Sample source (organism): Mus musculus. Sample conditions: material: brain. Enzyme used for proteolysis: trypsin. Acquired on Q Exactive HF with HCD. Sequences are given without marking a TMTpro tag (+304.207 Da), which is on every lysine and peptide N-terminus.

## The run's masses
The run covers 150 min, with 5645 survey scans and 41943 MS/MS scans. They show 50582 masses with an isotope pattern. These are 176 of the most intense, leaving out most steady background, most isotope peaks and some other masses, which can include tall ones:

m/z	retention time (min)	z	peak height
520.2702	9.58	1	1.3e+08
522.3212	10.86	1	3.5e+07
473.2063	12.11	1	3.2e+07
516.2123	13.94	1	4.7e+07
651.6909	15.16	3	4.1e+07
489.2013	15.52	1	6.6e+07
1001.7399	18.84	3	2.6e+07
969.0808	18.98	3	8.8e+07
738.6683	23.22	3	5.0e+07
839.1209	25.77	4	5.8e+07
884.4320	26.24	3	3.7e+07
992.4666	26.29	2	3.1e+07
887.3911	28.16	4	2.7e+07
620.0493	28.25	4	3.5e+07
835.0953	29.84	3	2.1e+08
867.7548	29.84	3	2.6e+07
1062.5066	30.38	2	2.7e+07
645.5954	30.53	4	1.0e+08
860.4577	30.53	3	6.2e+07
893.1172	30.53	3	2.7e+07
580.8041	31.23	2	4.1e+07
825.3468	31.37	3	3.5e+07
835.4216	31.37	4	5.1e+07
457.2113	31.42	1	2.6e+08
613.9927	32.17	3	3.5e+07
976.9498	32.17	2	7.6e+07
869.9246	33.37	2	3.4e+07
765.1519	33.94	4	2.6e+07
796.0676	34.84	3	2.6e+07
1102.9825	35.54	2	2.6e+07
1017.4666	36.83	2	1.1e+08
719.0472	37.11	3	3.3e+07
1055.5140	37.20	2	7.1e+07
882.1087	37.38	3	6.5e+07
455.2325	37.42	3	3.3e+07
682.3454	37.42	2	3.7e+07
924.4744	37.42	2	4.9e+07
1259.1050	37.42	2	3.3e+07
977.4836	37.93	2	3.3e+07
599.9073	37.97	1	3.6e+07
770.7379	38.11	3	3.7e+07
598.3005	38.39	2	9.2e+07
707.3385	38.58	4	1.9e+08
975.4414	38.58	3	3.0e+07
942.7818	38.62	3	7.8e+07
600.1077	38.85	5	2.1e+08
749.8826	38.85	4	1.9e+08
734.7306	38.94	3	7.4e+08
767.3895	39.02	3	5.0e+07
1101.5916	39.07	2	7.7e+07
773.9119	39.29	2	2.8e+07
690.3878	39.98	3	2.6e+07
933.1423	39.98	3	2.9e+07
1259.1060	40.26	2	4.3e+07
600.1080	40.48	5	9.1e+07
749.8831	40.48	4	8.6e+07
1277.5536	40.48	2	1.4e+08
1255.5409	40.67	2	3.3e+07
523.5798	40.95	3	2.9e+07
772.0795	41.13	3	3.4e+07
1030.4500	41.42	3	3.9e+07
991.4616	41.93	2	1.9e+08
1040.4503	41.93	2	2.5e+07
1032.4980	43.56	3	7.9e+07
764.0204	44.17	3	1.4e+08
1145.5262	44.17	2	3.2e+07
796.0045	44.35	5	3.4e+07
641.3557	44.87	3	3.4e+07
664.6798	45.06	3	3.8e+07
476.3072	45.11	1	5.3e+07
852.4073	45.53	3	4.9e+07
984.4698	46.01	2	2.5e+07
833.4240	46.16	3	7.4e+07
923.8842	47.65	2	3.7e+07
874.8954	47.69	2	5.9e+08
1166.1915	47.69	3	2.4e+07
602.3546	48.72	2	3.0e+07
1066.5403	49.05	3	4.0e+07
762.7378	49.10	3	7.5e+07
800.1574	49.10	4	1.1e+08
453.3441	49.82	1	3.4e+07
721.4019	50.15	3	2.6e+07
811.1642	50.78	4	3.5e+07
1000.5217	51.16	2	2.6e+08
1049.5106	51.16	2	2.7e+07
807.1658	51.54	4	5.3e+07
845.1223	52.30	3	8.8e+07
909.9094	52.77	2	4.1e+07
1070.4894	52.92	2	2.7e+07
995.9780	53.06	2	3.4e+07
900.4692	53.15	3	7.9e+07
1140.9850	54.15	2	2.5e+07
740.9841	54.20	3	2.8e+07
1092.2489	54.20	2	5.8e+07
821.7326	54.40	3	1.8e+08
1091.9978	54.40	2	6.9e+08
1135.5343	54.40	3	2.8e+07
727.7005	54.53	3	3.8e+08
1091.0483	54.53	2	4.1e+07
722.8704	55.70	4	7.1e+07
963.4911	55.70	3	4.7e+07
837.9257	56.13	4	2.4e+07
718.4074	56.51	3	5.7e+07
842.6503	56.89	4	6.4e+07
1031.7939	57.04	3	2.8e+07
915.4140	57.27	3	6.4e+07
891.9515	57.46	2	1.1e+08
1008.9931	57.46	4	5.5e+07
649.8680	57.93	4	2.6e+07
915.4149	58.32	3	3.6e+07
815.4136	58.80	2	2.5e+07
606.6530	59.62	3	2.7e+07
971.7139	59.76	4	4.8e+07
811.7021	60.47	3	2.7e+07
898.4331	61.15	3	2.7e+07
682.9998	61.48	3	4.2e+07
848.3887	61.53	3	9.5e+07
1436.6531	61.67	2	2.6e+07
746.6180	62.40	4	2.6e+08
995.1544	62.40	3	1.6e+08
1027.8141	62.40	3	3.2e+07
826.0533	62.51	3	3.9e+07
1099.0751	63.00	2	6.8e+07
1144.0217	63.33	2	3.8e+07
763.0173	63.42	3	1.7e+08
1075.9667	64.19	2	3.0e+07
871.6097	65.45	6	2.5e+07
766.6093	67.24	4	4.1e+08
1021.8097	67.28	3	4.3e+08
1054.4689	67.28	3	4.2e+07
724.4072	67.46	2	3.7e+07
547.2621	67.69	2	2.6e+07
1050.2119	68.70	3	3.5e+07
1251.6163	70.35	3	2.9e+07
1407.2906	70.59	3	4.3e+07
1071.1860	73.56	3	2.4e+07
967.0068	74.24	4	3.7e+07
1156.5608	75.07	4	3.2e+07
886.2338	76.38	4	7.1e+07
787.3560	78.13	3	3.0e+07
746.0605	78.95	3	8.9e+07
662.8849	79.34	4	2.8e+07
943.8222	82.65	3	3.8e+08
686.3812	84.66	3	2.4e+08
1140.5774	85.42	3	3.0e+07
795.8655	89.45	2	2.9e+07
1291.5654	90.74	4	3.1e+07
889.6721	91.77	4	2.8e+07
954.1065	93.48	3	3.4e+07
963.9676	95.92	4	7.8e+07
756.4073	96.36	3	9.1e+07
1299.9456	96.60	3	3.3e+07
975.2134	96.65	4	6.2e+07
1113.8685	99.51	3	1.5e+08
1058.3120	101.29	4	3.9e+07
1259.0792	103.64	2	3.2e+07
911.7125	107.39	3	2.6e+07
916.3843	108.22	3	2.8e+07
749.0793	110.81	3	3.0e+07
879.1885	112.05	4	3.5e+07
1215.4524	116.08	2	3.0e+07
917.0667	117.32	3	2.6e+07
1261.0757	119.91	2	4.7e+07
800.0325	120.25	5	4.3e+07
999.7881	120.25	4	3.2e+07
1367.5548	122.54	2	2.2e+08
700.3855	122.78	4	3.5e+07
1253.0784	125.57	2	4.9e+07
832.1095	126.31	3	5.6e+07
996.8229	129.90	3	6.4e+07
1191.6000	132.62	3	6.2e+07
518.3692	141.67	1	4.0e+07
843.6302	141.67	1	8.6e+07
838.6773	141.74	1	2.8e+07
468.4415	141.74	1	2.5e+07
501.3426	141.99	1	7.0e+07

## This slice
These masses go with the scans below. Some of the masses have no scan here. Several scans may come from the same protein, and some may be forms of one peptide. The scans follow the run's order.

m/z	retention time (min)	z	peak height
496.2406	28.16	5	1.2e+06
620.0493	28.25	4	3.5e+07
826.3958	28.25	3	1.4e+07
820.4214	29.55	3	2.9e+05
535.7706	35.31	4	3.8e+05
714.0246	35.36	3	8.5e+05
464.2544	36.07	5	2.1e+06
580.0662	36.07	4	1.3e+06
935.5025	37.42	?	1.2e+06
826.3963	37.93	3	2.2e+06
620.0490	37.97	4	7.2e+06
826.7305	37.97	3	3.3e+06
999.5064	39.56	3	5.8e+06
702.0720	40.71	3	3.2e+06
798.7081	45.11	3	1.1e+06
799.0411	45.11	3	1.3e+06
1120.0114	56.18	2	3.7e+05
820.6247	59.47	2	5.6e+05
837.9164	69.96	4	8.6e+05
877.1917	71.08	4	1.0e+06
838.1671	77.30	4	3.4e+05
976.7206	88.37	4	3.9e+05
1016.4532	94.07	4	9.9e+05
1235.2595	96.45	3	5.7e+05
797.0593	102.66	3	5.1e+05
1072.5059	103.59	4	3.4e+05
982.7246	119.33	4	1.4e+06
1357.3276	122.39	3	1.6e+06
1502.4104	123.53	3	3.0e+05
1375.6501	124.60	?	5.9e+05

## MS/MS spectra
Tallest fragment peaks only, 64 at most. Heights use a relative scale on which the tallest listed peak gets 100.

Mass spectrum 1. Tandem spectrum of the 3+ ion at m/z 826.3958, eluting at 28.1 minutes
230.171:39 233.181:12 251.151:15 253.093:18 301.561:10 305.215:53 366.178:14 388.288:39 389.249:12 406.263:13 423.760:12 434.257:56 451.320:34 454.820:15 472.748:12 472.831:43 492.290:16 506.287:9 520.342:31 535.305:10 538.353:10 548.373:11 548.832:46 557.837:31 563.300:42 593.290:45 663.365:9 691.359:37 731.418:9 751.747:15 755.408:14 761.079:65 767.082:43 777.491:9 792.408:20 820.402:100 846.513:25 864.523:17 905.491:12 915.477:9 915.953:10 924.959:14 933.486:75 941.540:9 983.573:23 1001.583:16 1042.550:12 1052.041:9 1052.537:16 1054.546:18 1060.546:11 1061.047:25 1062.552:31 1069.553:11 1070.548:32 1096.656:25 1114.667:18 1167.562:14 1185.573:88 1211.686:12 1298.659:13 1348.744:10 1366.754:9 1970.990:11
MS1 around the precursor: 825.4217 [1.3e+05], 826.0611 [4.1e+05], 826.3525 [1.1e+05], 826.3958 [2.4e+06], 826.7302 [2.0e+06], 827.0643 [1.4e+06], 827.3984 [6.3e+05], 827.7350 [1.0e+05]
ID: EEQELHDIHS(+79.97)T(+79.97)RSK
ID confidence: 85%
Other possibilities: EEQELHDIHS(+79.97)TRS(+79.97)K (10%)
Positional isomers that this scan does not fully resolve.
Fragment assignments for the leading candidate: int(LH) = 251.151, int(HD) = 253.093, tag ion = 305.215, int(LHD) = 366.178, y4-98^2+ = 389.249, a1 = 406.263, b1 = 434.257, y1 = 451.320, y5-98^2+ = 472.748, y2-18 = 520.342, a2 = 535.305, y2 = 538.353, b2 = 563.300, b7^2+ = 593.290, a3 = 663.365, b3 = 691.359, y4-98 = 777.491, a4 = 792.408, b4 = 820.402, a5 = 905.491, b5-18 = 915.477, b5 = 933.486, a6 = 1042.550, b6-18 = 1052.537, b6 = 1070.548, b7-18 = 1167.562, b7 = 1185.573, b8 = 1298.659

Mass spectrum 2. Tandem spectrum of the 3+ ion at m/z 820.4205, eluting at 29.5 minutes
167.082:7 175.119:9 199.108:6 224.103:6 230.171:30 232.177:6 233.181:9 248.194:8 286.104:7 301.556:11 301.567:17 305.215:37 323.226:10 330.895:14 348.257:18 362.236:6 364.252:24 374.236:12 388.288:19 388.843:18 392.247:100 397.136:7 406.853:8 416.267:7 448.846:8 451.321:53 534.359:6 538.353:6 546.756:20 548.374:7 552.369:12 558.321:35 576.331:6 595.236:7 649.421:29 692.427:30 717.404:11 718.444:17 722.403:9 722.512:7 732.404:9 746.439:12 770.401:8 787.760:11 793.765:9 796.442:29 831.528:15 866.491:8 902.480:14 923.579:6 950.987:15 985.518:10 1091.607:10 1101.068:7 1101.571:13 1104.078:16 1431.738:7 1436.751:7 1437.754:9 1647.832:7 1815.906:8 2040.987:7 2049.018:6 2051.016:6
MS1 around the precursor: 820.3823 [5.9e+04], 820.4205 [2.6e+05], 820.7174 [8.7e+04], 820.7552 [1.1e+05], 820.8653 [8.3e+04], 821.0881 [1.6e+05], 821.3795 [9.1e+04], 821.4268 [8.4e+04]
ID: SPS(+79.97)PDSVASRPQSSPGSK
ID confidence: 90%
Fragment assignments: tag ion = 305.215, a1 = 364.252, b1 = 392.247, y1 = 451.321, y2 = 538.353, b3-98 = 558.321, y4 = 692.427, b5-98 = 770.401, parent-98^3+ = 787.760, y13^2+ = 796.442, y6 = 866.491, y15^2+ = 902.480, y17-98^2+ = 985.518, y8 = 1091.607

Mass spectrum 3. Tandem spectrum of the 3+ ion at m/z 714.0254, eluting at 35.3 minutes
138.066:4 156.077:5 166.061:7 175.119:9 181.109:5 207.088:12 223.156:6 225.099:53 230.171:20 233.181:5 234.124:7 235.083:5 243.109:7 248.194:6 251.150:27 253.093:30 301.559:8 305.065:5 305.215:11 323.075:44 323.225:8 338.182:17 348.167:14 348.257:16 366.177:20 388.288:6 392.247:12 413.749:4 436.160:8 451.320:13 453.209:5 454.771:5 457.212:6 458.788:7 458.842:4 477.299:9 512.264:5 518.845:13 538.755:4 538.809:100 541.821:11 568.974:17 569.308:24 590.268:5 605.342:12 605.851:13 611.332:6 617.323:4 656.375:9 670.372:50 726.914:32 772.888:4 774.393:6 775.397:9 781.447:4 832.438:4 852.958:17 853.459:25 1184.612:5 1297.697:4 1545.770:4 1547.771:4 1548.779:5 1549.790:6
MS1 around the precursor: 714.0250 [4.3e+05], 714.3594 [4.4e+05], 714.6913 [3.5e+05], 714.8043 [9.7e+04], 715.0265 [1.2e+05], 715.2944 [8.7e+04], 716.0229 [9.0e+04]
ID: SKEEQELHDIHS(+79.97)
ID confidence: 99%
Fragment assignments: y2-98 = 225.099, y2-18 = 305.065, tag ion = 305.215, y2 = 323.075, y3-98 = 338.182, int(LHD) = 366.177, b1 = 392.247, y3 = 436.160, y4-98 = 453.209, b3^2+ = 477.299, b4^2+ = 541.821, y5-98 = 590.268, b5^2+ = 605.851, b6^2+ = 670.372, b7^2+ = 726.914, b9^2+ = 852.958, b9^2+ isotope = 853.459

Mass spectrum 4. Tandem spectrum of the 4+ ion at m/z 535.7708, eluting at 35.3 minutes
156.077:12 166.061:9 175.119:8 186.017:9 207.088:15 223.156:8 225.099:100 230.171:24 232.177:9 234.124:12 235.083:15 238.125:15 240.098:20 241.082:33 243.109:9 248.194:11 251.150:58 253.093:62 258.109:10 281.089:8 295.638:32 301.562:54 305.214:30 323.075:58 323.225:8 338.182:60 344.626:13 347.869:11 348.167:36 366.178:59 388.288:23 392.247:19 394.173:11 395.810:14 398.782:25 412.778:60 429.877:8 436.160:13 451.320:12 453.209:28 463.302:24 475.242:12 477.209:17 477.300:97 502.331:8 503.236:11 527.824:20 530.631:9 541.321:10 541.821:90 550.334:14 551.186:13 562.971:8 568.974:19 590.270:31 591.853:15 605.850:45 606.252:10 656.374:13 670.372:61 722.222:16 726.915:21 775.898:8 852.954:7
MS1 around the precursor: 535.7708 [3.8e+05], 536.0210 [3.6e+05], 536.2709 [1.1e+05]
Same neutral mass as scan 3, in a different charge state and at about the same time. The peaks in common include that scan's b3^2+, b4^2+, b5^2+, b6^2+, b7^2+, b9^2+, y2 and y3.
ID: SKEEQELHDIHS(+79.97)
ID confidence: 99%
Fragment assignments: y1 = 186.017, int(LH-28) = 223.156, y2-98 = 225.099, int(EQ-18) = 240.098, int(LH) = 251.150, int(HD) = 253.093, int(EQ) = 258.109, y5-98^2+ = 295.638, tag ion = 305.214, y2 = 323.075, y3-98 = 338.182, y5^2+ = 344.626, int(LHD) = 366.178, b1 = 392.247, b2^2+ = 412.778, y3 = 436.160, y4-98 = 453.209, b3^2+ = 477.300, int(HDIH) = 503.236, b8^3+ = 530.631, b4^2+ = 541.821, y4 = 551.186, b9^3+ = 568.974, y5-98 = 590.270, b5^2+ = 605.850, b6^2+ = 670.372, b7^2+ = 726.915, b9^2+ = 852.954

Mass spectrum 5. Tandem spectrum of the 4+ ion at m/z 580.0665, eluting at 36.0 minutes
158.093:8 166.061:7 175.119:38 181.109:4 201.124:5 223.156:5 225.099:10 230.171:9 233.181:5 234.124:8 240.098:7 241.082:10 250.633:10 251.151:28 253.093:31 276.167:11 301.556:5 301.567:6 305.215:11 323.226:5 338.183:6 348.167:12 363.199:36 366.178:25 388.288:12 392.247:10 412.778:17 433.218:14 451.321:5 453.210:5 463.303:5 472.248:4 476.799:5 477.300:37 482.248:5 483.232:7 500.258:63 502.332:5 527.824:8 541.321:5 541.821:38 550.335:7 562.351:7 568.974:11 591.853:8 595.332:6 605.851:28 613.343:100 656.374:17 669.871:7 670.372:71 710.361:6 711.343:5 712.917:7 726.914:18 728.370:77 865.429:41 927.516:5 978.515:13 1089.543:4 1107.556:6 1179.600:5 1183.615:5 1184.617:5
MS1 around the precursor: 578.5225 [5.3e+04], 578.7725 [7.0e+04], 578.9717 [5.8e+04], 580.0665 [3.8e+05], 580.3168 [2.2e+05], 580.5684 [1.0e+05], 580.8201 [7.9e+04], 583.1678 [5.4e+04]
Compared with scan 3, this peptide measures about 177.18 Da heavier. Recurring here: that scan's b1, b3^2+, b4^2+, b5^2+, b6^2+ and b7^2+. Shifted by that mass: that scan's y2 to 500.258 (y4 here), y3 to 613.343 (y5 here).
ID: SKEEQELHDIHSTR
ID confidence: 99%
Fragment assignments: y1-17 = 158.093, y1 = 175.119, int(LH-28) = 223.156, int(HS) = 225.099, y4^2+ = 250.633, int(LH) = 251.151, int(HD) = 253.093, y2 = 276.167, tag ion = 305.215, int(IHS) = 338.183, y3 = 363.199, int(LHD) = 366.178, b1 = 392.247, b2^2+ = 412.778, y7^2+ = 433.218, int(DIHS) = 453.210, b3^2+ = 477.300, y4-18 = 482.248, y4-17 = 483.232, y4 = 500.258, b4^2+ = 541.821, int(KE) = 562.351, b9^3+ = 568.974, y5-18 = 595.332, b5^2+ = 605.851, y5 = 613.343, b6^2+ = 670.372, y6-18 = 710.361, y6-17 = 711.343, b7^2+ = 726.914, y6 = 728.370, y7 = 865.429, y8 = 978.515, y9-18 = 1089.543, y9 = 1107.556

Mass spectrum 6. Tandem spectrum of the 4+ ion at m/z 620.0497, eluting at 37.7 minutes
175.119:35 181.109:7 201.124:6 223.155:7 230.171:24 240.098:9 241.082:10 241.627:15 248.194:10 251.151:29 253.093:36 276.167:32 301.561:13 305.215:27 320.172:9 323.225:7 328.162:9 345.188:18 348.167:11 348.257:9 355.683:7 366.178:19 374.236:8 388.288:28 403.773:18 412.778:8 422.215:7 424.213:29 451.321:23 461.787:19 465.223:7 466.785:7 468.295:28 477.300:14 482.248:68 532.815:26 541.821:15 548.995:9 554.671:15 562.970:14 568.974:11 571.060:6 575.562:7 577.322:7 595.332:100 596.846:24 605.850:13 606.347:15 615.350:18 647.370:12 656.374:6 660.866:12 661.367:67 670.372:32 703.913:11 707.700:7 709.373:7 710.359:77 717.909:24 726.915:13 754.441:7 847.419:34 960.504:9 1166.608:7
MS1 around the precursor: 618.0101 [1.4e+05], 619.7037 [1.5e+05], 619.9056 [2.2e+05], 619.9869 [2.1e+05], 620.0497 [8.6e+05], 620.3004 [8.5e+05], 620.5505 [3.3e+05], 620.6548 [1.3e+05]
ID: S(+79.97)KEEQELHDIHS(+79.97)TR
ID confidence: 95%
Fragment assignments: y1 = 175.119, int(LH-28) = 223.155, y4-98^2+ = 241.627, int(LH) = 251.151, int(HD) = 253.093, y2 = 276.167, tag ion = 305.215, y3-98 = 345.188, y6-98^2+ = 355.683, int(LHD) = 366.178, b2-98^2+ = 403.773, y7-98^2+ = 424.213, b3-98^2+ = 468.295, y4-98 = 482.248, b4-98^2+ = 532.815, y5-98 = 595.332, b5-98^2+ = 596.846, b6-98^2+ = 661.367, b6^2+ = 710.359, b7-98^2+ = 717.909, y7-98 = 847.419, y8-98 = 960.504

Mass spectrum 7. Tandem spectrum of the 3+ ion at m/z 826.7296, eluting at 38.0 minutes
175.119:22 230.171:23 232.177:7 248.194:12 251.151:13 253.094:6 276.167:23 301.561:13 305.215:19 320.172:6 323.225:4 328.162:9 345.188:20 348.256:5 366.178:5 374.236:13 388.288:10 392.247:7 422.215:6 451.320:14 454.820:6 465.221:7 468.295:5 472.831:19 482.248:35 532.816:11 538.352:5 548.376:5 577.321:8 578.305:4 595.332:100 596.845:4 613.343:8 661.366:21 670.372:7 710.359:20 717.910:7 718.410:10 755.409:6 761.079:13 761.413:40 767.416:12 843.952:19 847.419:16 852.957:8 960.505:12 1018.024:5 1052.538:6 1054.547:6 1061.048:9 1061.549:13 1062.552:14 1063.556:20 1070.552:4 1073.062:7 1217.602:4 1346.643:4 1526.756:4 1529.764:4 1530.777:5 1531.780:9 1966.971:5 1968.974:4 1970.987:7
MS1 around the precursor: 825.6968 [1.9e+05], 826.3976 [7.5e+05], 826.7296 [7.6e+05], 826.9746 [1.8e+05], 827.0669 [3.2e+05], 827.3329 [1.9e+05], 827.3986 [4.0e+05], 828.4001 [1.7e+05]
ID: not identified

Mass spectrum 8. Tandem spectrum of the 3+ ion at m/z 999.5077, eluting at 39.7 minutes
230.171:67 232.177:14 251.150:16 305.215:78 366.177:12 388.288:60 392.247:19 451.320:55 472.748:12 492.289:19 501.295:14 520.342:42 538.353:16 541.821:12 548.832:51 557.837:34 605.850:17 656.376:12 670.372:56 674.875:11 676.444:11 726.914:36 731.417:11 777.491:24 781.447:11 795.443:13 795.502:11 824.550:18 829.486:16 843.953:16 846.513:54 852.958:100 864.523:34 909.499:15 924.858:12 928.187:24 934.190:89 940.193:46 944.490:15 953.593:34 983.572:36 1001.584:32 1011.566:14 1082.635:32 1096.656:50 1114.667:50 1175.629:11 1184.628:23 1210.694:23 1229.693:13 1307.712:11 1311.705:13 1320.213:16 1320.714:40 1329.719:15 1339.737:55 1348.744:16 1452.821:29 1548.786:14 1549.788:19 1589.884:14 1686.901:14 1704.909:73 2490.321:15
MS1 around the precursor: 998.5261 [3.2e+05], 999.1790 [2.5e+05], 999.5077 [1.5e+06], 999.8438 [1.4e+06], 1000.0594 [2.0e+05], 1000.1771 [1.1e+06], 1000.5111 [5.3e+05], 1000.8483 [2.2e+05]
Relative to scan 1, the neutral mass is about 519.34 Da heavier. Shared peaks include that scan's y1. Moved by the same mass: that scan's b1 to 953.593 (b3 here), b2 to 1082.635 (b4 here), b3 to 1210.694 (b5 here), b4 to 1339.737 (b6 here), b5 to 1452.821 (b7 here).
ID: SKEEQELHDIHS(+79.97)TRS(+79.97)K
ID confidence: 80%
Other possibilities: SKEEQELHDIHS(+79.97)T(+79.97)RSK (15%)
Positional isomers that this scan does not fully resolve.
Fragment assignments for the leading candidate: tag ion = 305.215, int(LHD) = 366.177, b1 = 392.247, y1 = 451.320, y5-98^2+ = 472.748, y2-98 = 520.342, b4^2+ = 541.821, b5^2+ = 605.850, b6^2+ = 670.372, y3-98 = 676.444, b7^2+ = 726.914, y4-98 = 777.491, b8^2+ = 795.443, b2 = 824.550, b9-18^2+ = 843.953, b9^2+ = 852.958, b10^2+ = 909.499, y5-98 = 944.490, b3 = 953.593, b4 = 1082.635, b5 = 1210.694, b6 = 1339.737, b7 = 1452.821, b8 = 1589.884, b9-18 = 1686.901, b9 = 1704.909

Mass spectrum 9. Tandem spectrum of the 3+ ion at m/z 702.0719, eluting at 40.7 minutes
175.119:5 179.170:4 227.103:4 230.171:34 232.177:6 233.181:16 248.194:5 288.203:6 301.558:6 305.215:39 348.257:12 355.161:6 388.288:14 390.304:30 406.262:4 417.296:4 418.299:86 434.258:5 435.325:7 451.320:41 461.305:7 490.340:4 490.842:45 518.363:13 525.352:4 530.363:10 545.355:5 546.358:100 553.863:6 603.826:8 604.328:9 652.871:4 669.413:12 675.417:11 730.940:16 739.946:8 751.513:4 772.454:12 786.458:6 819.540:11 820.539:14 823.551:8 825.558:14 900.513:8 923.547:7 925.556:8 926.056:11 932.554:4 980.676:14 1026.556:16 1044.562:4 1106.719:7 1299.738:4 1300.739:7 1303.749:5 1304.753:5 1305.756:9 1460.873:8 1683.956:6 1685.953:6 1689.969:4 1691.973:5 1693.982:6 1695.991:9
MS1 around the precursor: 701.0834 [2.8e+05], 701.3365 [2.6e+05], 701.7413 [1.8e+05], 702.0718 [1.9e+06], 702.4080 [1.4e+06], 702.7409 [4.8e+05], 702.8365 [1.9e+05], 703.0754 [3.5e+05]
ID: LQPEQGS(+79.97)PKK
ID confidence: 99%
Fragment assignments: int(PE) = 227.103, tag ion = 305.215, int(QPE) = 355.161, a1 = 390.304, b1 = 418.299, y1 = 451.320, y3^2+ = 490.842, a2 = 518.363, y4-98^2+ = 525.352, int(PK) = 530.363, b2 = 546.358, y5-98^2+ = 553.863, parent-98^3+ = 669.413, y8-98^2+ = 730.940, b4 = 772.454, b5 = 900.513, y3 = 980.676, b7-98 = 1026.556, y5-98 = 1106.719, y8-98 = 1460.873

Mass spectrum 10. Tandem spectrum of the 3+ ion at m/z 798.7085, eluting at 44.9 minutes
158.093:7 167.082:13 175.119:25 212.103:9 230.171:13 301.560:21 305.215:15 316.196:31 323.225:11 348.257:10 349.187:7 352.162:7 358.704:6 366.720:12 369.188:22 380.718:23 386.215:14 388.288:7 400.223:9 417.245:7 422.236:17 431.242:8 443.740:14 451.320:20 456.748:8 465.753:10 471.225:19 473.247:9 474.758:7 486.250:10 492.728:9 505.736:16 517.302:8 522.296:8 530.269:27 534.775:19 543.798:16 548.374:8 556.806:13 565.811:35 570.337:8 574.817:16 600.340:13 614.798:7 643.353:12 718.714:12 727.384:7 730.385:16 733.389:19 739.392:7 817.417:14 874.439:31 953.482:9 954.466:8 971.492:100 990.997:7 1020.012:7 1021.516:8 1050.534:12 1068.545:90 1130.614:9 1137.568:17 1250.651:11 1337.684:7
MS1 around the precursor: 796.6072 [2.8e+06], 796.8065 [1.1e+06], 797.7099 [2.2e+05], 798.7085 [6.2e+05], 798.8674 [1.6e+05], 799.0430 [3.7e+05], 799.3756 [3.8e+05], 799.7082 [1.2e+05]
ID: RTS(+79.97)ETSIS(+79.97)PPGSSIGSPNR
ID confidence: 70%
Other possibilities: RT(+79.97)SETSIS(+79.97)PPGSSIGSPNR (25%)
Positional isomers that this scan does not fully resolve.
Fragment assignments for the leading candidate: y1-17 = 158.093, y1 = 175.119, int(PN) = 212.103, tag ion = 305.215, b3-98^2+ = 316.196, y3-17 = 369.188, b4-98^2+ = 380.718, y3 = 386.215, b5-98^2+ = 431.242, b5-18^2+ = 471.225, y4 = 473.247, b6-98^2+ = 474.758, y10^2+ = 486.250, y5 = 530.269, y11^2+ = 534.775, b8-98^2+ = 614.798, y6 = 643.353, y7 = 730.385, y8 = 817.417, y9 = 874.439, y10-18 = 953.482, y10-17 = 954.466, y10 = 971.492, y11-18 = 1050.534, y11 = 1068.545, y12-98 = 1137.568, y13-98 = 1250.651, y14-98 = 1337.684

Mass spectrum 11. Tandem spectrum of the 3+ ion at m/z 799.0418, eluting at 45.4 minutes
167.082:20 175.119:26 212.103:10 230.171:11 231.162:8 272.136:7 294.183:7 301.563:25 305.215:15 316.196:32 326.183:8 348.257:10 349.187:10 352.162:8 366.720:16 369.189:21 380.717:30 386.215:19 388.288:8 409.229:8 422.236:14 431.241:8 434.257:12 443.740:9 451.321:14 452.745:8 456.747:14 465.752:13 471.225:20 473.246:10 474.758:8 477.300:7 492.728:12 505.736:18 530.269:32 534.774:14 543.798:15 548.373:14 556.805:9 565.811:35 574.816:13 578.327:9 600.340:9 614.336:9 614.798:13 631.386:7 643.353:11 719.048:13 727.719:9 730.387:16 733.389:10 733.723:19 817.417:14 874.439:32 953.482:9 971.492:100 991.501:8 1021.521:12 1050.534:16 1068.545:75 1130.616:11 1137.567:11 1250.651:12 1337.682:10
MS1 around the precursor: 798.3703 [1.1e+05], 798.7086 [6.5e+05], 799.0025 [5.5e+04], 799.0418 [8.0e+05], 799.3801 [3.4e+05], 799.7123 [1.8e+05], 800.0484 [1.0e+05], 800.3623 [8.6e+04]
ID: RTS(+79.97)ETSIS(+79.97)PPGSSIGSPNR as its M+1 isotope
ID confidence: 75%
Other possibilities: RT(+79.97)SETSIS(+79.97)PPGSSIGSPNR as its M+1 isotope (20%)
Positional isomers that this scan does not fully resolve.
Fragment assignments for the leading candidate: y1 = 175.119, int(PN) = 212.103, b1^2+ = 231.162, y2-17 = 272.136, tag ion = 305.215, b3-98^2+ = 316.196, y3-17 = 369.189, b4-98^2+ = 380.717, y3 = 386.215, b5-98^2+ = 431.241, b5-18^2+ = 471.225, y4 = 473.246, b6-98^2+ = 474.758, y5 = 530.269, y11^2+ = 534.774, b8-98^2+ = 614.798, b3-98 = 631.386, y6 = 643.353, y7 = 730.387, y8 = 817.417, y9 = 874.439, y10-18 = 953.482, y10 = 971.492, y11-18 = 1050.534, y11 = 1068.545, y12-98 = 1137.567, y13-98 = 1250.651, y14-98 = 1337.682

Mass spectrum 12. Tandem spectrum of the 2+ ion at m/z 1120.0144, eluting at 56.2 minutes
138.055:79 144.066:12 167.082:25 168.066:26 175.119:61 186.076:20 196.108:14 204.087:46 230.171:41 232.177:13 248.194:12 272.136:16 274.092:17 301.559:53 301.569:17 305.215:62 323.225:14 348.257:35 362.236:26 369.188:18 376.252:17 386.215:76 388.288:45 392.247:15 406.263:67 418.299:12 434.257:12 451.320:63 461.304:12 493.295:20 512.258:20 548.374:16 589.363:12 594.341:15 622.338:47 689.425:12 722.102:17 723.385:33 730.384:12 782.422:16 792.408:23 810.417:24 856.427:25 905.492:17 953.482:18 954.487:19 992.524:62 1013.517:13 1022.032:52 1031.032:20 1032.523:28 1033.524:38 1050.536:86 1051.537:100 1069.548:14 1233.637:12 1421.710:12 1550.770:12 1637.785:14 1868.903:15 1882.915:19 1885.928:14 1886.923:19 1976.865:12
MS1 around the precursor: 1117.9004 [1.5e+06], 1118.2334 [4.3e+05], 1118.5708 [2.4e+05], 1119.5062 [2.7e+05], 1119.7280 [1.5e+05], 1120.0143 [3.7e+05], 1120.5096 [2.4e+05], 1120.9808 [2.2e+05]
ID: TSETSIS(+79.97)PPGSSIGS(+79.97)PNR as its M+1 isotope
ID confidence: 65%
Other possibilities: TSETSIS(+79.97)PPGS(+79.97)SIGSPNR as its M+1 isotope (10%)
Positional isomers that this scan does not fully resolve.
Fragment assignments for the leading candidate: y1 = 175.119, y2-17 = 272.136, tag ion = 305.215, y3-17 = 369.188, y3 = 386.215, b1 = 406.263, b2 = 493.295, y5-98 = 512.258, a3 = 594.341, b3 = 622.338, b4 = 723.385, a5 = 782.422, b5-18 = 792.408, b5 = 810.417, y9-98 = 856.427, b6-18 = 905.492, y10-98 = 953.482, y10-98 isotope = 954.487, b7-98 = 992.524, y11-98 = 1050.536, y11-98 isotope = 1051.537

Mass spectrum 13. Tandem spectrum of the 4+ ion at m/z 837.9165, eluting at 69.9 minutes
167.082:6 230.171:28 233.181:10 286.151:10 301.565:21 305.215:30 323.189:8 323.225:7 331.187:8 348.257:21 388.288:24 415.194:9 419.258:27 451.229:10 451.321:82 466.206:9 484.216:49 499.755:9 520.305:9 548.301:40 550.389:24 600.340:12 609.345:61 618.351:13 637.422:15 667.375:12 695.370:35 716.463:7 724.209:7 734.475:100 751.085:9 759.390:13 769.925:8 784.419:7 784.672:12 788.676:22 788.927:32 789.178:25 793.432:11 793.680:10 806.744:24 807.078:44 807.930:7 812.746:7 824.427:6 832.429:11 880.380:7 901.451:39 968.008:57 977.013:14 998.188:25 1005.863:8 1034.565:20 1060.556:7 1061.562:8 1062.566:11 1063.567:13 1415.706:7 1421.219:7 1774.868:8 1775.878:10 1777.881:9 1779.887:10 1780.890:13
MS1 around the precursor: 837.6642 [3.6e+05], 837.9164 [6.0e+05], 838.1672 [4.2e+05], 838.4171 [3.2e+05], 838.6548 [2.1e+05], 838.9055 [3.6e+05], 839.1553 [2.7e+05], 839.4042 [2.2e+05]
ID: NEFHS(+79.97)PIGLTRPSPDERES(+79.97)PSVK as its M+1 isotope
ID confidence: 98%
Fragment assignments: int(ER) = 286.151, tag ion = 305.215, int(ERE) = 415.194, b1 = 419.258, b5-98^2+ = 451.229, y1 = 451.321, b6-98^2+ = 499.755, a2 = 520.305, b2 = 548.301, y2 = 550.389, y8-98^2+ = 609.345, y3 = 637.422, a3 = 667.375, b3 = 695.370, y4-18 = 716.463, y4 = 734.475, b11-98^2+ = 769.925, b4 = 832.429, b5-98 = 901.451, b15-98^2+ = 968.008

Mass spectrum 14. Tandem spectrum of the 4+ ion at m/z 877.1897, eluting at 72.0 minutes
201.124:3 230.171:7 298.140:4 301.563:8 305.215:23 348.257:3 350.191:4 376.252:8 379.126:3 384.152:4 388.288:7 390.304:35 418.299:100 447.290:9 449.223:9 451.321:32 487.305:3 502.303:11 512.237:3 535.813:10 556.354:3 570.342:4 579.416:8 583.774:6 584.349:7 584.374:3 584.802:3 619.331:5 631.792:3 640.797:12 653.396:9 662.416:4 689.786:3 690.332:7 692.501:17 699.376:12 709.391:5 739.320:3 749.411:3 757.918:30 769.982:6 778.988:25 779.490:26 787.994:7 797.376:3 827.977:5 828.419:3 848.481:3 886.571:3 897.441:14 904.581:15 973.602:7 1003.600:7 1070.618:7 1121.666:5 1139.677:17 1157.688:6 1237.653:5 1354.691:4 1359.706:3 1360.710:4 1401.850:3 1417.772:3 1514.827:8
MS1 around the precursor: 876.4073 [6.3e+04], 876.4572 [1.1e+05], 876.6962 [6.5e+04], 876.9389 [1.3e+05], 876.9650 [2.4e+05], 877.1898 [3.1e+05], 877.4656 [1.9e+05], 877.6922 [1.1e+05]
ID: AAHDES(+79.97)PGNNVVDISVPPTTDGQRPNK as its M+2 isotope
ID confidence: 90%
Fragment assignments: tag ion = 305.215, a1 = 348.257, b4^2+ = 350.191, b1 = 376.252, b2 = 447.290, b6-98^2+ = 449.223, y1 = 451.321, y6^2+ = 502.303, int(PPTTD) = 512.237, a3 = 556.354, b3 = 584.349, y3 = 662.416, b4 = 699.376, y10^2+ = 709.391, y11-17^2+ = 749.411, y11^2+ = 757.918, b5 = 828.419, b6-98 = 897.441, y6 = 1003.600, y10 = 1417.772, y11 = 1514.827

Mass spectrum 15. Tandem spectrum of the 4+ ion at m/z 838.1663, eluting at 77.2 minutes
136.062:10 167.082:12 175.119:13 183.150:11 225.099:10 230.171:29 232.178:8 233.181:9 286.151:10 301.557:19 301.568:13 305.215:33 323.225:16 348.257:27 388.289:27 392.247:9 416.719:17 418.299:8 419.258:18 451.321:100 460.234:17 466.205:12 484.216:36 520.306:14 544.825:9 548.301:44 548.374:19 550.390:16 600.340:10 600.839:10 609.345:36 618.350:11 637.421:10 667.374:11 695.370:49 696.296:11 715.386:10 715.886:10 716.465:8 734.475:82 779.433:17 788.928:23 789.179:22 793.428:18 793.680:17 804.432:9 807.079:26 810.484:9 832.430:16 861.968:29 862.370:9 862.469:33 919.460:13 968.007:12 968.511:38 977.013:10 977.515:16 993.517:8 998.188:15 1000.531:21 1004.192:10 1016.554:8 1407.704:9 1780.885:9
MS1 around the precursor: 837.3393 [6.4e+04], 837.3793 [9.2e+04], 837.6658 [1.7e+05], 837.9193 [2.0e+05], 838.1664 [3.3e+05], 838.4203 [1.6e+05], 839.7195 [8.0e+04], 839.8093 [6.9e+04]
ID: NEFHSPIGLTRPS(+79.97)PDERES(+79.97)PSVK as its M+2 isotope
ID confidence: 90%
Other possibilities: NEFHSPIGLT(+79.97)RPSPDERES(+79.97)PSVK as its M+2 isotope (5%)
Positional isomers that this scan does not fully resolve.
Fragment assignments for the leading candidate: int(HS) = 225.099, int(ER) = 286.151, tag ion = 305.215, b4^2+ = 416.719, b1 = 419.258, y1 = 451.321, b5^2+ = 460.234, a2 = 520.306, y7-98^2+ = 544.825, b2 = 548.301, y2 = 550.390, y8-98^2+ = 609.345, y3 = 637.421, a3 = 667.374, b3 = 695.370, y10-98^2+ = 715.386, y10-98^2+ isotope = 715.886, y4-18 = 716.465, y4 = 734.475, a4 = 804.432, b4 = 832.430, b13-98^2+ = 861.968, b13-98^2+ isotope = 862.469, b5 = 919.460, b15-98^2+ = 968.007, b15-98^2+ isotope = 968.511

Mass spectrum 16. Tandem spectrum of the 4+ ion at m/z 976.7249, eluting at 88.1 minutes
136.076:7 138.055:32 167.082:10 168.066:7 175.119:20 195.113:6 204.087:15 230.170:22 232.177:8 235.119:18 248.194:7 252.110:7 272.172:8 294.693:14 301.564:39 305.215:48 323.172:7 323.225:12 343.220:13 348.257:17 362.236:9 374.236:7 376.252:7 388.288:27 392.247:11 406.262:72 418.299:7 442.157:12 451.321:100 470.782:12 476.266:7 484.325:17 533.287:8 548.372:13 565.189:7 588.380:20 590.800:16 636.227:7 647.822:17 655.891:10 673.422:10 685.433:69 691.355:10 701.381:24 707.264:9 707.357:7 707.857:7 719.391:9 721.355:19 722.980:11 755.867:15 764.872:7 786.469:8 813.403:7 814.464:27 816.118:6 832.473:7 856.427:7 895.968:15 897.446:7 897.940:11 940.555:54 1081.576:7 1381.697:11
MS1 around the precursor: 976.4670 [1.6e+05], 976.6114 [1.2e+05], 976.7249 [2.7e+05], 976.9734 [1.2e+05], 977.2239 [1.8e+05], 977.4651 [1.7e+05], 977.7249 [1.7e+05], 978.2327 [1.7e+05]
ID: TPS(+79.97)ELHNDNFSLSTIAEGSHPNDDPSAPHK as its M+1 isotope
ID confidence: 85%
Fragment assignments: int(HP) = 235.119, int(HN) = 252.110, y2^2+ = 294.693, tag ion = 305.215, y3^2+ = 343.220, b1 = 406.262, int(PNDD) = 442.157, y1 = 451.321, y6^2+ = 470.782, b6-98^2+ = 476.266, b7-98^2+ = 533.287, y2 = 588.380, b8-98^2+ = 590.800, b9-98^2+ = 647.822, y3 = 685.433, y10^2+ = 691.355, b4-98 = 701.381, b10-98^2+ = 721.355, b11-98^2+ = 764.872, b5-98 = 814.464, y6 = 940.555, y10 = 1381.697

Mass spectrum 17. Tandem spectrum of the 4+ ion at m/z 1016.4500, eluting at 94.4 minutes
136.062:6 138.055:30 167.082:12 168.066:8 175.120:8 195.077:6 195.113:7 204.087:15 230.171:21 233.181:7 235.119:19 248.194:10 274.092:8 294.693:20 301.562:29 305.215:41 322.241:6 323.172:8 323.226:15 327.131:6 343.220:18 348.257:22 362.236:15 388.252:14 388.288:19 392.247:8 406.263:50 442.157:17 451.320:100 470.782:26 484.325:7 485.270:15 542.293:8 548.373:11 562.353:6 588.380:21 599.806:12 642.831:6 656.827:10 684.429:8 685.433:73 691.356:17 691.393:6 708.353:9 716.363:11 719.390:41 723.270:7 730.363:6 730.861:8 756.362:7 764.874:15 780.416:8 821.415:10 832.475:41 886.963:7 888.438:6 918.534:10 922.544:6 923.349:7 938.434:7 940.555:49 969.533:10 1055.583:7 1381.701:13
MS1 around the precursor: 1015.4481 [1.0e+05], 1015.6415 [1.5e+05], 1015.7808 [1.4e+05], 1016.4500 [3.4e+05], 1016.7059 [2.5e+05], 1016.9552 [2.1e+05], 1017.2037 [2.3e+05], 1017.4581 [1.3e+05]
ID: TPSELHNDNFS(+79.97)LST(+79.97)IAEGS(+79.97)HPNDDPSAPHK
ID confidence: 40%
Other possibilities: TPSELHNDNFS(+79.97)LS(+79.97)TIAEGS(+79.97)HPNDDPSAPHK (35%); TPSELHNDNFS(+79.97)LS(+79.97)T(+79.97)IAEGSHPNDDPSAPHK (25%)
Positional isomers that this scan does not fully resolve.
Fragment assignments for the leading candidate: int(HP) = 235.119, y2^2+ = 294.693, tag ion = 305.215, int(PND) = 327.131, y3^2+ = 343.220, b1 = 406.263, int(PNDD) = 442.157, y1 = 451.320, y6^2+ = 470.782, b6^2+ = 485.270, b7^2+ = 542.293, a3 = 562.353, y2 = 588.380, b8^2+ = 599.806, y9^2+ = 642.831, b9^2+ = 656.827, y3 = 685.433, y10^2+ = 691.356, a4 = 691.393, b4 = 719.390, b10^2+ = 730.363, b10^2+ isotope = 730.861, b11-98^2+ = 764.874, b12-98^2+ = 821.415, b5 = 832.475, y6-18 = 922.544, y6 = 940.555, b6 = 969.533, y7 = 1055.583, y10 = 1381.701

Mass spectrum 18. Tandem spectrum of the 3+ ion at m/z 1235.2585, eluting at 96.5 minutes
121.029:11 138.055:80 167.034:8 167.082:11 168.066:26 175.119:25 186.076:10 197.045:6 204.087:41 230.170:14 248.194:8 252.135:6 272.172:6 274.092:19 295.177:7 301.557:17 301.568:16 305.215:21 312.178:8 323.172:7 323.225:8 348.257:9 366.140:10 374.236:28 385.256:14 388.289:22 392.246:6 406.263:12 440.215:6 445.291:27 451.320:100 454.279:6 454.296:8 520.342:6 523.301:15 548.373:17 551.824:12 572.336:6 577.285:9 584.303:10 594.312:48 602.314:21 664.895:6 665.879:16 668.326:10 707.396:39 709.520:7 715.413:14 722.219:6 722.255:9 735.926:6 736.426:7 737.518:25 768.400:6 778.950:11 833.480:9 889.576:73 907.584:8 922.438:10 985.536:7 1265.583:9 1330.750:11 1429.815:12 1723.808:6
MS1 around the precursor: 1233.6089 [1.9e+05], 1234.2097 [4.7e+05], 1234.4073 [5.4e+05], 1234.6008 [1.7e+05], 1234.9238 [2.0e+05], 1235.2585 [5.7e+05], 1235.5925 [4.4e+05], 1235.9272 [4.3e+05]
ID: KST(+79.97)PPSS(+79.97)AIDIDATGLDAEENDIPANHR as its M+1 isotope
ID confidence: 35%
Other possibilities: KST(+79.97)PPS(+79.97)SAIDIDATGLDAEENDIPANHR as its M+1 isotope (30%); KS(+79.97)TPPSS(+79.97)AIDIDATGLDAEENDIPANHR as its M+1 isotope (10%); KS(+79.97)TPPS(+79.97)SAIDIDATGLDAEENDIPANHR as its M+1 isotope (5%)
Positional isomers that this scan does not fully resolve.
Fragment assignments for the leading candidate: y1 = 175.119, tag ion = 305.215, y2 = 312.178, b3-98^2+ = 454.296, y5-17 = 577.285, y5 = 594.312, y6 = 707.396, a1 = 709.520, b1 = 737.518, b3-98 = 907.584, y11 = 1265.583

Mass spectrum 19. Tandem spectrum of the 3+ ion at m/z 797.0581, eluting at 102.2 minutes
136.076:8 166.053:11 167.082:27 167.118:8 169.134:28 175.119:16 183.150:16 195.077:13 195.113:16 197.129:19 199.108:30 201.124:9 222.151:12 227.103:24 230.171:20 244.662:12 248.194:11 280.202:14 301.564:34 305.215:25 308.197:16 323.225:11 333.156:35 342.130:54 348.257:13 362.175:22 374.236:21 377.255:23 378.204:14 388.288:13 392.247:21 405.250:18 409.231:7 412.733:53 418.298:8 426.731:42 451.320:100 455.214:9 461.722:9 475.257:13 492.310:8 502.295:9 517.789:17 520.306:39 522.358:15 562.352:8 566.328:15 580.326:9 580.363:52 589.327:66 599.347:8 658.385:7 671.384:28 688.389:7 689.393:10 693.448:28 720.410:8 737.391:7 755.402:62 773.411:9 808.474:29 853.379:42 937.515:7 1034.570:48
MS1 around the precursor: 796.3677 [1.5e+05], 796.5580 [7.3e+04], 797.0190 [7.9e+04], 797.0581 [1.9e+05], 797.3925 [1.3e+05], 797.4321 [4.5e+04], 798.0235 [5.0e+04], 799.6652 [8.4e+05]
ID: SQS(+79.97)PS(+79.97)PPPLPEDLEK
ID confidence: 99%
Fragment assignments: tag ion = 305.215, int(PPL) = 308.197, int(PED) = 342.130, b1 = 392.247, int(PPPL) = 405.250, y1 = 451.320, int(LPED) = 455.214, a2 = 492.310, b2-18 = 502.295, y6^2+ = 517.789, b2 = 520.306, y2-18 = 562.352, y2 = 580.363, b3-98 = 589.327, y9^2+ = 671.384, y3 = 693.448, y4 = 808.474, b5-98 = 853.379, y5 = 937.515, y6 = 1034.570

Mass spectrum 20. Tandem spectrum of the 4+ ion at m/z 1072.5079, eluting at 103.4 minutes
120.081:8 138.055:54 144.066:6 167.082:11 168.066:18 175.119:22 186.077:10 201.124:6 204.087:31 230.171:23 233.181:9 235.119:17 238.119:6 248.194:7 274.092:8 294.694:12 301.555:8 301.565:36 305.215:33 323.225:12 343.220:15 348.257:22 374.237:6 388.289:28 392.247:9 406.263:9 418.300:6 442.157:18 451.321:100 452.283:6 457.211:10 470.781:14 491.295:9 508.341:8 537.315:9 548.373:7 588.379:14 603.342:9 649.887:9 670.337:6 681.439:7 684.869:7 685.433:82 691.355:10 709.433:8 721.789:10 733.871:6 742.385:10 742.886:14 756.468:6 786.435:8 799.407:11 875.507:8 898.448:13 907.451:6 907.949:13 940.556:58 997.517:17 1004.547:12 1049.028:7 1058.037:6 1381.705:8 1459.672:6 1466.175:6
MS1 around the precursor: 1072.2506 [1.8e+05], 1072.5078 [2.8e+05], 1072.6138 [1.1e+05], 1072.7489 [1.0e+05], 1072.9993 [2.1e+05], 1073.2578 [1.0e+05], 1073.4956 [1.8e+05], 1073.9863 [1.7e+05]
ID: FRTPS(+79.97)ELHNDNFS(+79.97)LSTIAEGSHPNDDPSAPHK as its M+1 isotope
ID confidence: 25%
Other possibilities: FRTPS(+79.97)ELHNDNFSLS(+79.97)TIAEGSHPNDDPSAPHK as its M+1 isotope (25%); FRTPS(+79.97)ELHNDNFSLST(+79.97)IAEGSHPNDDPSAPHK as its M+1 isotope (15%); FRTPS(+79.97)ELHNDNFSLSTIAEGS(+79.97)HPNDDPSAPHK as its M+1 isotope (15%)
Positional isomers that this scan does not fully resolve.
Fragment assignments for the leading candidate: imm F = 120.081, int(LS) = 201.124, int(HP) = 235.119, y2^2+ = 294.694, tag ion = 305.215, y3^2+ = 343.220, int(PNDD) = 442.157, y1 = 451.321, b1 = 452.283, y6^2+ = 470.781, y2 = 588.379, a3 = 681.439, b9-98^2+ = 684.869, y3 = 685.433, y10^2+ = 691.355, b3 = 709.433, b10-98^2+ = 742.385, b10-98^2+ isotope = 742.886, y4 = 756.468, b11-98^2+ = 799.407, b5-98 = 875.507, y6 = 940.556, b6-98 = 1004.547, y10 = 1381.705

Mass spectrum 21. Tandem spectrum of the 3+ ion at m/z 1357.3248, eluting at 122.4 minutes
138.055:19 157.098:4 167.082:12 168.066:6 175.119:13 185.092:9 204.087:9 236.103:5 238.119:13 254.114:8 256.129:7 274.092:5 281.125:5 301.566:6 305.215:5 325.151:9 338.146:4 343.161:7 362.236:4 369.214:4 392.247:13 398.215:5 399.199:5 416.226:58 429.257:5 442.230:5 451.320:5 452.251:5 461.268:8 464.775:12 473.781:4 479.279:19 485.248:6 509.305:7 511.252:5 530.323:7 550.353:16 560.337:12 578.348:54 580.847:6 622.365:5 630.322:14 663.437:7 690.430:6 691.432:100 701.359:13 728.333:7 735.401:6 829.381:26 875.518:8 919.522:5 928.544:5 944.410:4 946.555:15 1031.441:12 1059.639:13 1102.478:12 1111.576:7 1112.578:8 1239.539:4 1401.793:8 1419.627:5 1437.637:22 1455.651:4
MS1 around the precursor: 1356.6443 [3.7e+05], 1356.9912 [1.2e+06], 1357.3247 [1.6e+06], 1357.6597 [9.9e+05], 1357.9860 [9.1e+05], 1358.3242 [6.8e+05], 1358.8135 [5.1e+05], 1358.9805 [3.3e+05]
ID: SSVLPSALTTSAPSSAVSVVSSVDPTHASDTGGES(+79.97)PGSR as its M+1 isotope
ID confidence: 90%
Fragment assignments: int(PS-28) = 157.098, int(PS-18) = 167.082, y1 = 175.119, int(PS) = 185.092, int(PSA-18) = 238.119, int(PSA) = 256.129, tag ion = 305.215, int(SAPS) = 343.161, int(LPSA) = 369.214, b1 = 392.247, y4-18 = 398.215, y4-17 = 399.199, y4 = 416.226, int(PSSAV) = 442.230, b2-18 = 461.268, b2 = 479.279, y5-98 = 485.248, a3 = 550.353, b3-18 = 560.337, b3 = 578.348, a4 = 663.437, b4 = 691.432, y8-98 = 728.333, y9-98 = 829.381, b6 = 875.518, b7-18 = 928.544, y10-98 = 944.410, b7 = 946.555, y11-98 = 1031.441, b8 = 1059.639, y12-98 = 1102.478, y13-98 = 1239.539, b12-18 = 1401.793, y15-98 = 1437.637

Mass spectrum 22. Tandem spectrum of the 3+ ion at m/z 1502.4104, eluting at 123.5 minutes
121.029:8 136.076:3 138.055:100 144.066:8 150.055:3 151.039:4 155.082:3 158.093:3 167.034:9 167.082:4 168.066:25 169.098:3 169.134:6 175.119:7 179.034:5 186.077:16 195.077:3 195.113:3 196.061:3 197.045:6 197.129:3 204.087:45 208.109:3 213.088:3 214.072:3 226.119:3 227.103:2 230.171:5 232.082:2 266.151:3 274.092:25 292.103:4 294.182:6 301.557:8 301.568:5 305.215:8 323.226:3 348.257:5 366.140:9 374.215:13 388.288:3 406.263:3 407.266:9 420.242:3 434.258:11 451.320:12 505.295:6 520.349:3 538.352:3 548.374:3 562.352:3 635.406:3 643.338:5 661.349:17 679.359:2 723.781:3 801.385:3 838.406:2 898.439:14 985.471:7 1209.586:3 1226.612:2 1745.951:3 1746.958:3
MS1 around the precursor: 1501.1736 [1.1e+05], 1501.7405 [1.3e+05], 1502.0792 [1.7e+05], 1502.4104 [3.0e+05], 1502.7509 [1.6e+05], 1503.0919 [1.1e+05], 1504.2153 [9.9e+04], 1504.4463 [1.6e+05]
ID: EASSPPT(+79.97)HIQLQEEM(+15.99)EPVEGPAPPVLIQLSPPNTDAGAR as its M+2 isotope
ID confidence: 70%
Other possibilities: EASS(+79.97)PPTHIQLQEEM(+15.99)EPVEGPAPPVLIQLSPPNTDAGAR as its M+2 isotope (15%)
Positional isomers that this scan does not fully resolve.
Fragment assignments for the leading candidate: y1-17 = 158.093, y1 = 175.119, tag ion = 305.215, y4 = 374.215, a1 = 406.263, b1 = 434.258, b2 = 505.295, b4-18 = 661.349, b4 = 679.359, y8 = 801.385, y9 = 898.439, y10 = 985.471, y12-17 = 1209.586, y12 = 1226.612, y17 = 1745.951, y17 isotope = 1746.958

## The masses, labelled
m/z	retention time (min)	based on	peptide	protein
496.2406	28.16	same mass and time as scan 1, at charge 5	EEQELHDIHS(+79.97)T(+79.97)RSK (site uncertain)	Gpm6a
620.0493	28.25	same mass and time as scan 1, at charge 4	EEQELHDIHS(+79.97)T(+79.97)RSK (site uncertain)	Gpm6a
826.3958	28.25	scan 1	EEQELHDIHS(+79.97)T(+79.97)RSK (site uncertain)	Gpm6a
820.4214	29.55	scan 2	SPS(+79.97)PDSVASRPQSSPGSK	Acin1
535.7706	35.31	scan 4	SKEEQELHDIHS(+79.97)	Gpm6a
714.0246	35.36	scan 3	SKEEQELHDIHS(+79.97)	Gpm6a
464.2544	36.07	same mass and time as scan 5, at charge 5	SKEEQELHDIHSTR	Gpm6a
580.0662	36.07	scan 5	SKEEQELHDIHSTR	Gpm6a
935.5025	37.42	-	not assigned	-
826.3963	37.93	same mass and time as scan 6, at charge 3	S(+79.97)KEEQELHDIHS(+79.97)TR	Gpm6a
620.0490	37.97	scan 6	S(+79.97)KEEQELHDIHS(+79.97)TR	Gpm6a
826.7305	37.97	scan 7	not assigned	-
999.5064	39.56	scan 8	SKEEQELHDIHS(+79.97)TRS(+79.97)K (site uncertain)	Gpm6a
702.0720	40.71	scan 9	LQPEQGS(+79.97)PKK	Acin1
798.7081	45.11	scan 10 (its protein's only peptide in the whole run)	RTS(+79.97)ETSIS(+79.97)PPGSSIGSPNR (site uncertain)	Ablim3 (rests on one peptide)
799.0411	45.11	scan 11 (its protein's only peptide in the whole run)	RTS(+79.97)ETSIS(+79.97)PPGSSIGSPNR as its M+1 isotope (site uncertain)	Ablim3 (rests on one peptide)
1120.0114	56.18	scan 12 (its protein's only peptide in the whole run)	TSETSIS(+79.97)PPGSSIGS(+79.97)PNR as its M+1 isotope (uncertain)	Ablim3, if the peptide is right (rests on one peptide)
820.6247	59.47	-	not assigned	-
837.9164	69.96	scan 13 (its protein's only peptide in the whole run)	NEFHS(+79.97)PIGLTRPSPDERES(+79.97)PSVK as its M+1 isotope	Mef2c (rests on one peptide)
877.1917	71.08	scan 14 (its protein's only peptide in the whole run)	AAHDES(+79.97)PGNNVVDISVPPTTDGQRPNK as its M+2 isotope	Rab11b (rests on one peptide)
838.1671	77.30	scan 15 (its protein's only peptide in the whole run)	NEFHSPIGLTRPS(+79.97)PDERES(+79.97)PSVK as its M+2 isotope (site uncertain)	Mef2c (rests on one peptide)
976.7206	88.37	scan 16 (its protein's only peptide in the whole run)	TPS(+79.97)ELHNDNFSLSTIAEGSHPNDDPSAPHK as its M+1 isotope	Cspg5 (rests on one peptide)
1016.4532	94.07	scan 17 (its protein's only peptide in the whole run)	TPSELHNDNFS(+79.97)LST(+79.97)IAEGS(+79.97)HPNDDPSAPHK (site uncertain)	Cspg5 (rests on one peptide)
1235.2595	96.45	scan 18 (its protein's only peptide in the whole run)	KST(+79.97)PPSS(+79.97)AIDIDATGLDAEENDIPANHR as its M+1 isotope (only a guess)	Cacnb2, if the peptide is right (rests on one peptide)
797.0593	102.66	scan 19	SQS(+79.97)PS(+79.97)PPPLPEDLEK	Acin1
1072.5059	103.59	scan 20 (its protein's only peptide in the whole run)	FRTPS(+79.97)ELHNDNFS(+79.97)LSTIAEGSHPNDDPSAPHK as its M+1 isotope (only a guess)	Cspg5, if the peptide is right (rests on one peptide)
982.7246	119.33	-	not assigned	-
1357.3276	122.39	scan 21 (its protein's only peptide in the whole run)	SSVLPSALTTSAPSSAVSVVSSVDPTHASDTGGES(+79.97)PGSR as its M+1 isotope	Lrba (rests on one peptide)
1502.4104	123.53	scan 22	EASSPPT(+79.97)HIQLQEEM(+15.99)EPVEGPAPPVLIQLSPPNTDAGAR as its M+2 isotope (site uncertain)	Acin1
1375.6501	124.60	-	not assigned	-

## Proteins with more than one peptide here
- Scans 1, 3, 4, 5, 6 and 8: 4 peptides of Neuronal membrane glycoprotein M6-a (Gpm6a, P35802). These scans cover residues 256-271 of its 278 residues.
- Scans 2, 9, 19 and 22: 4 peptides of Apoptotic chromatin condensation inducer in the nucleus (Acin1, Q9JIX8). These scans cover residues 387-401, 425-463, 593-610 and 723-732 of its 1338 residues.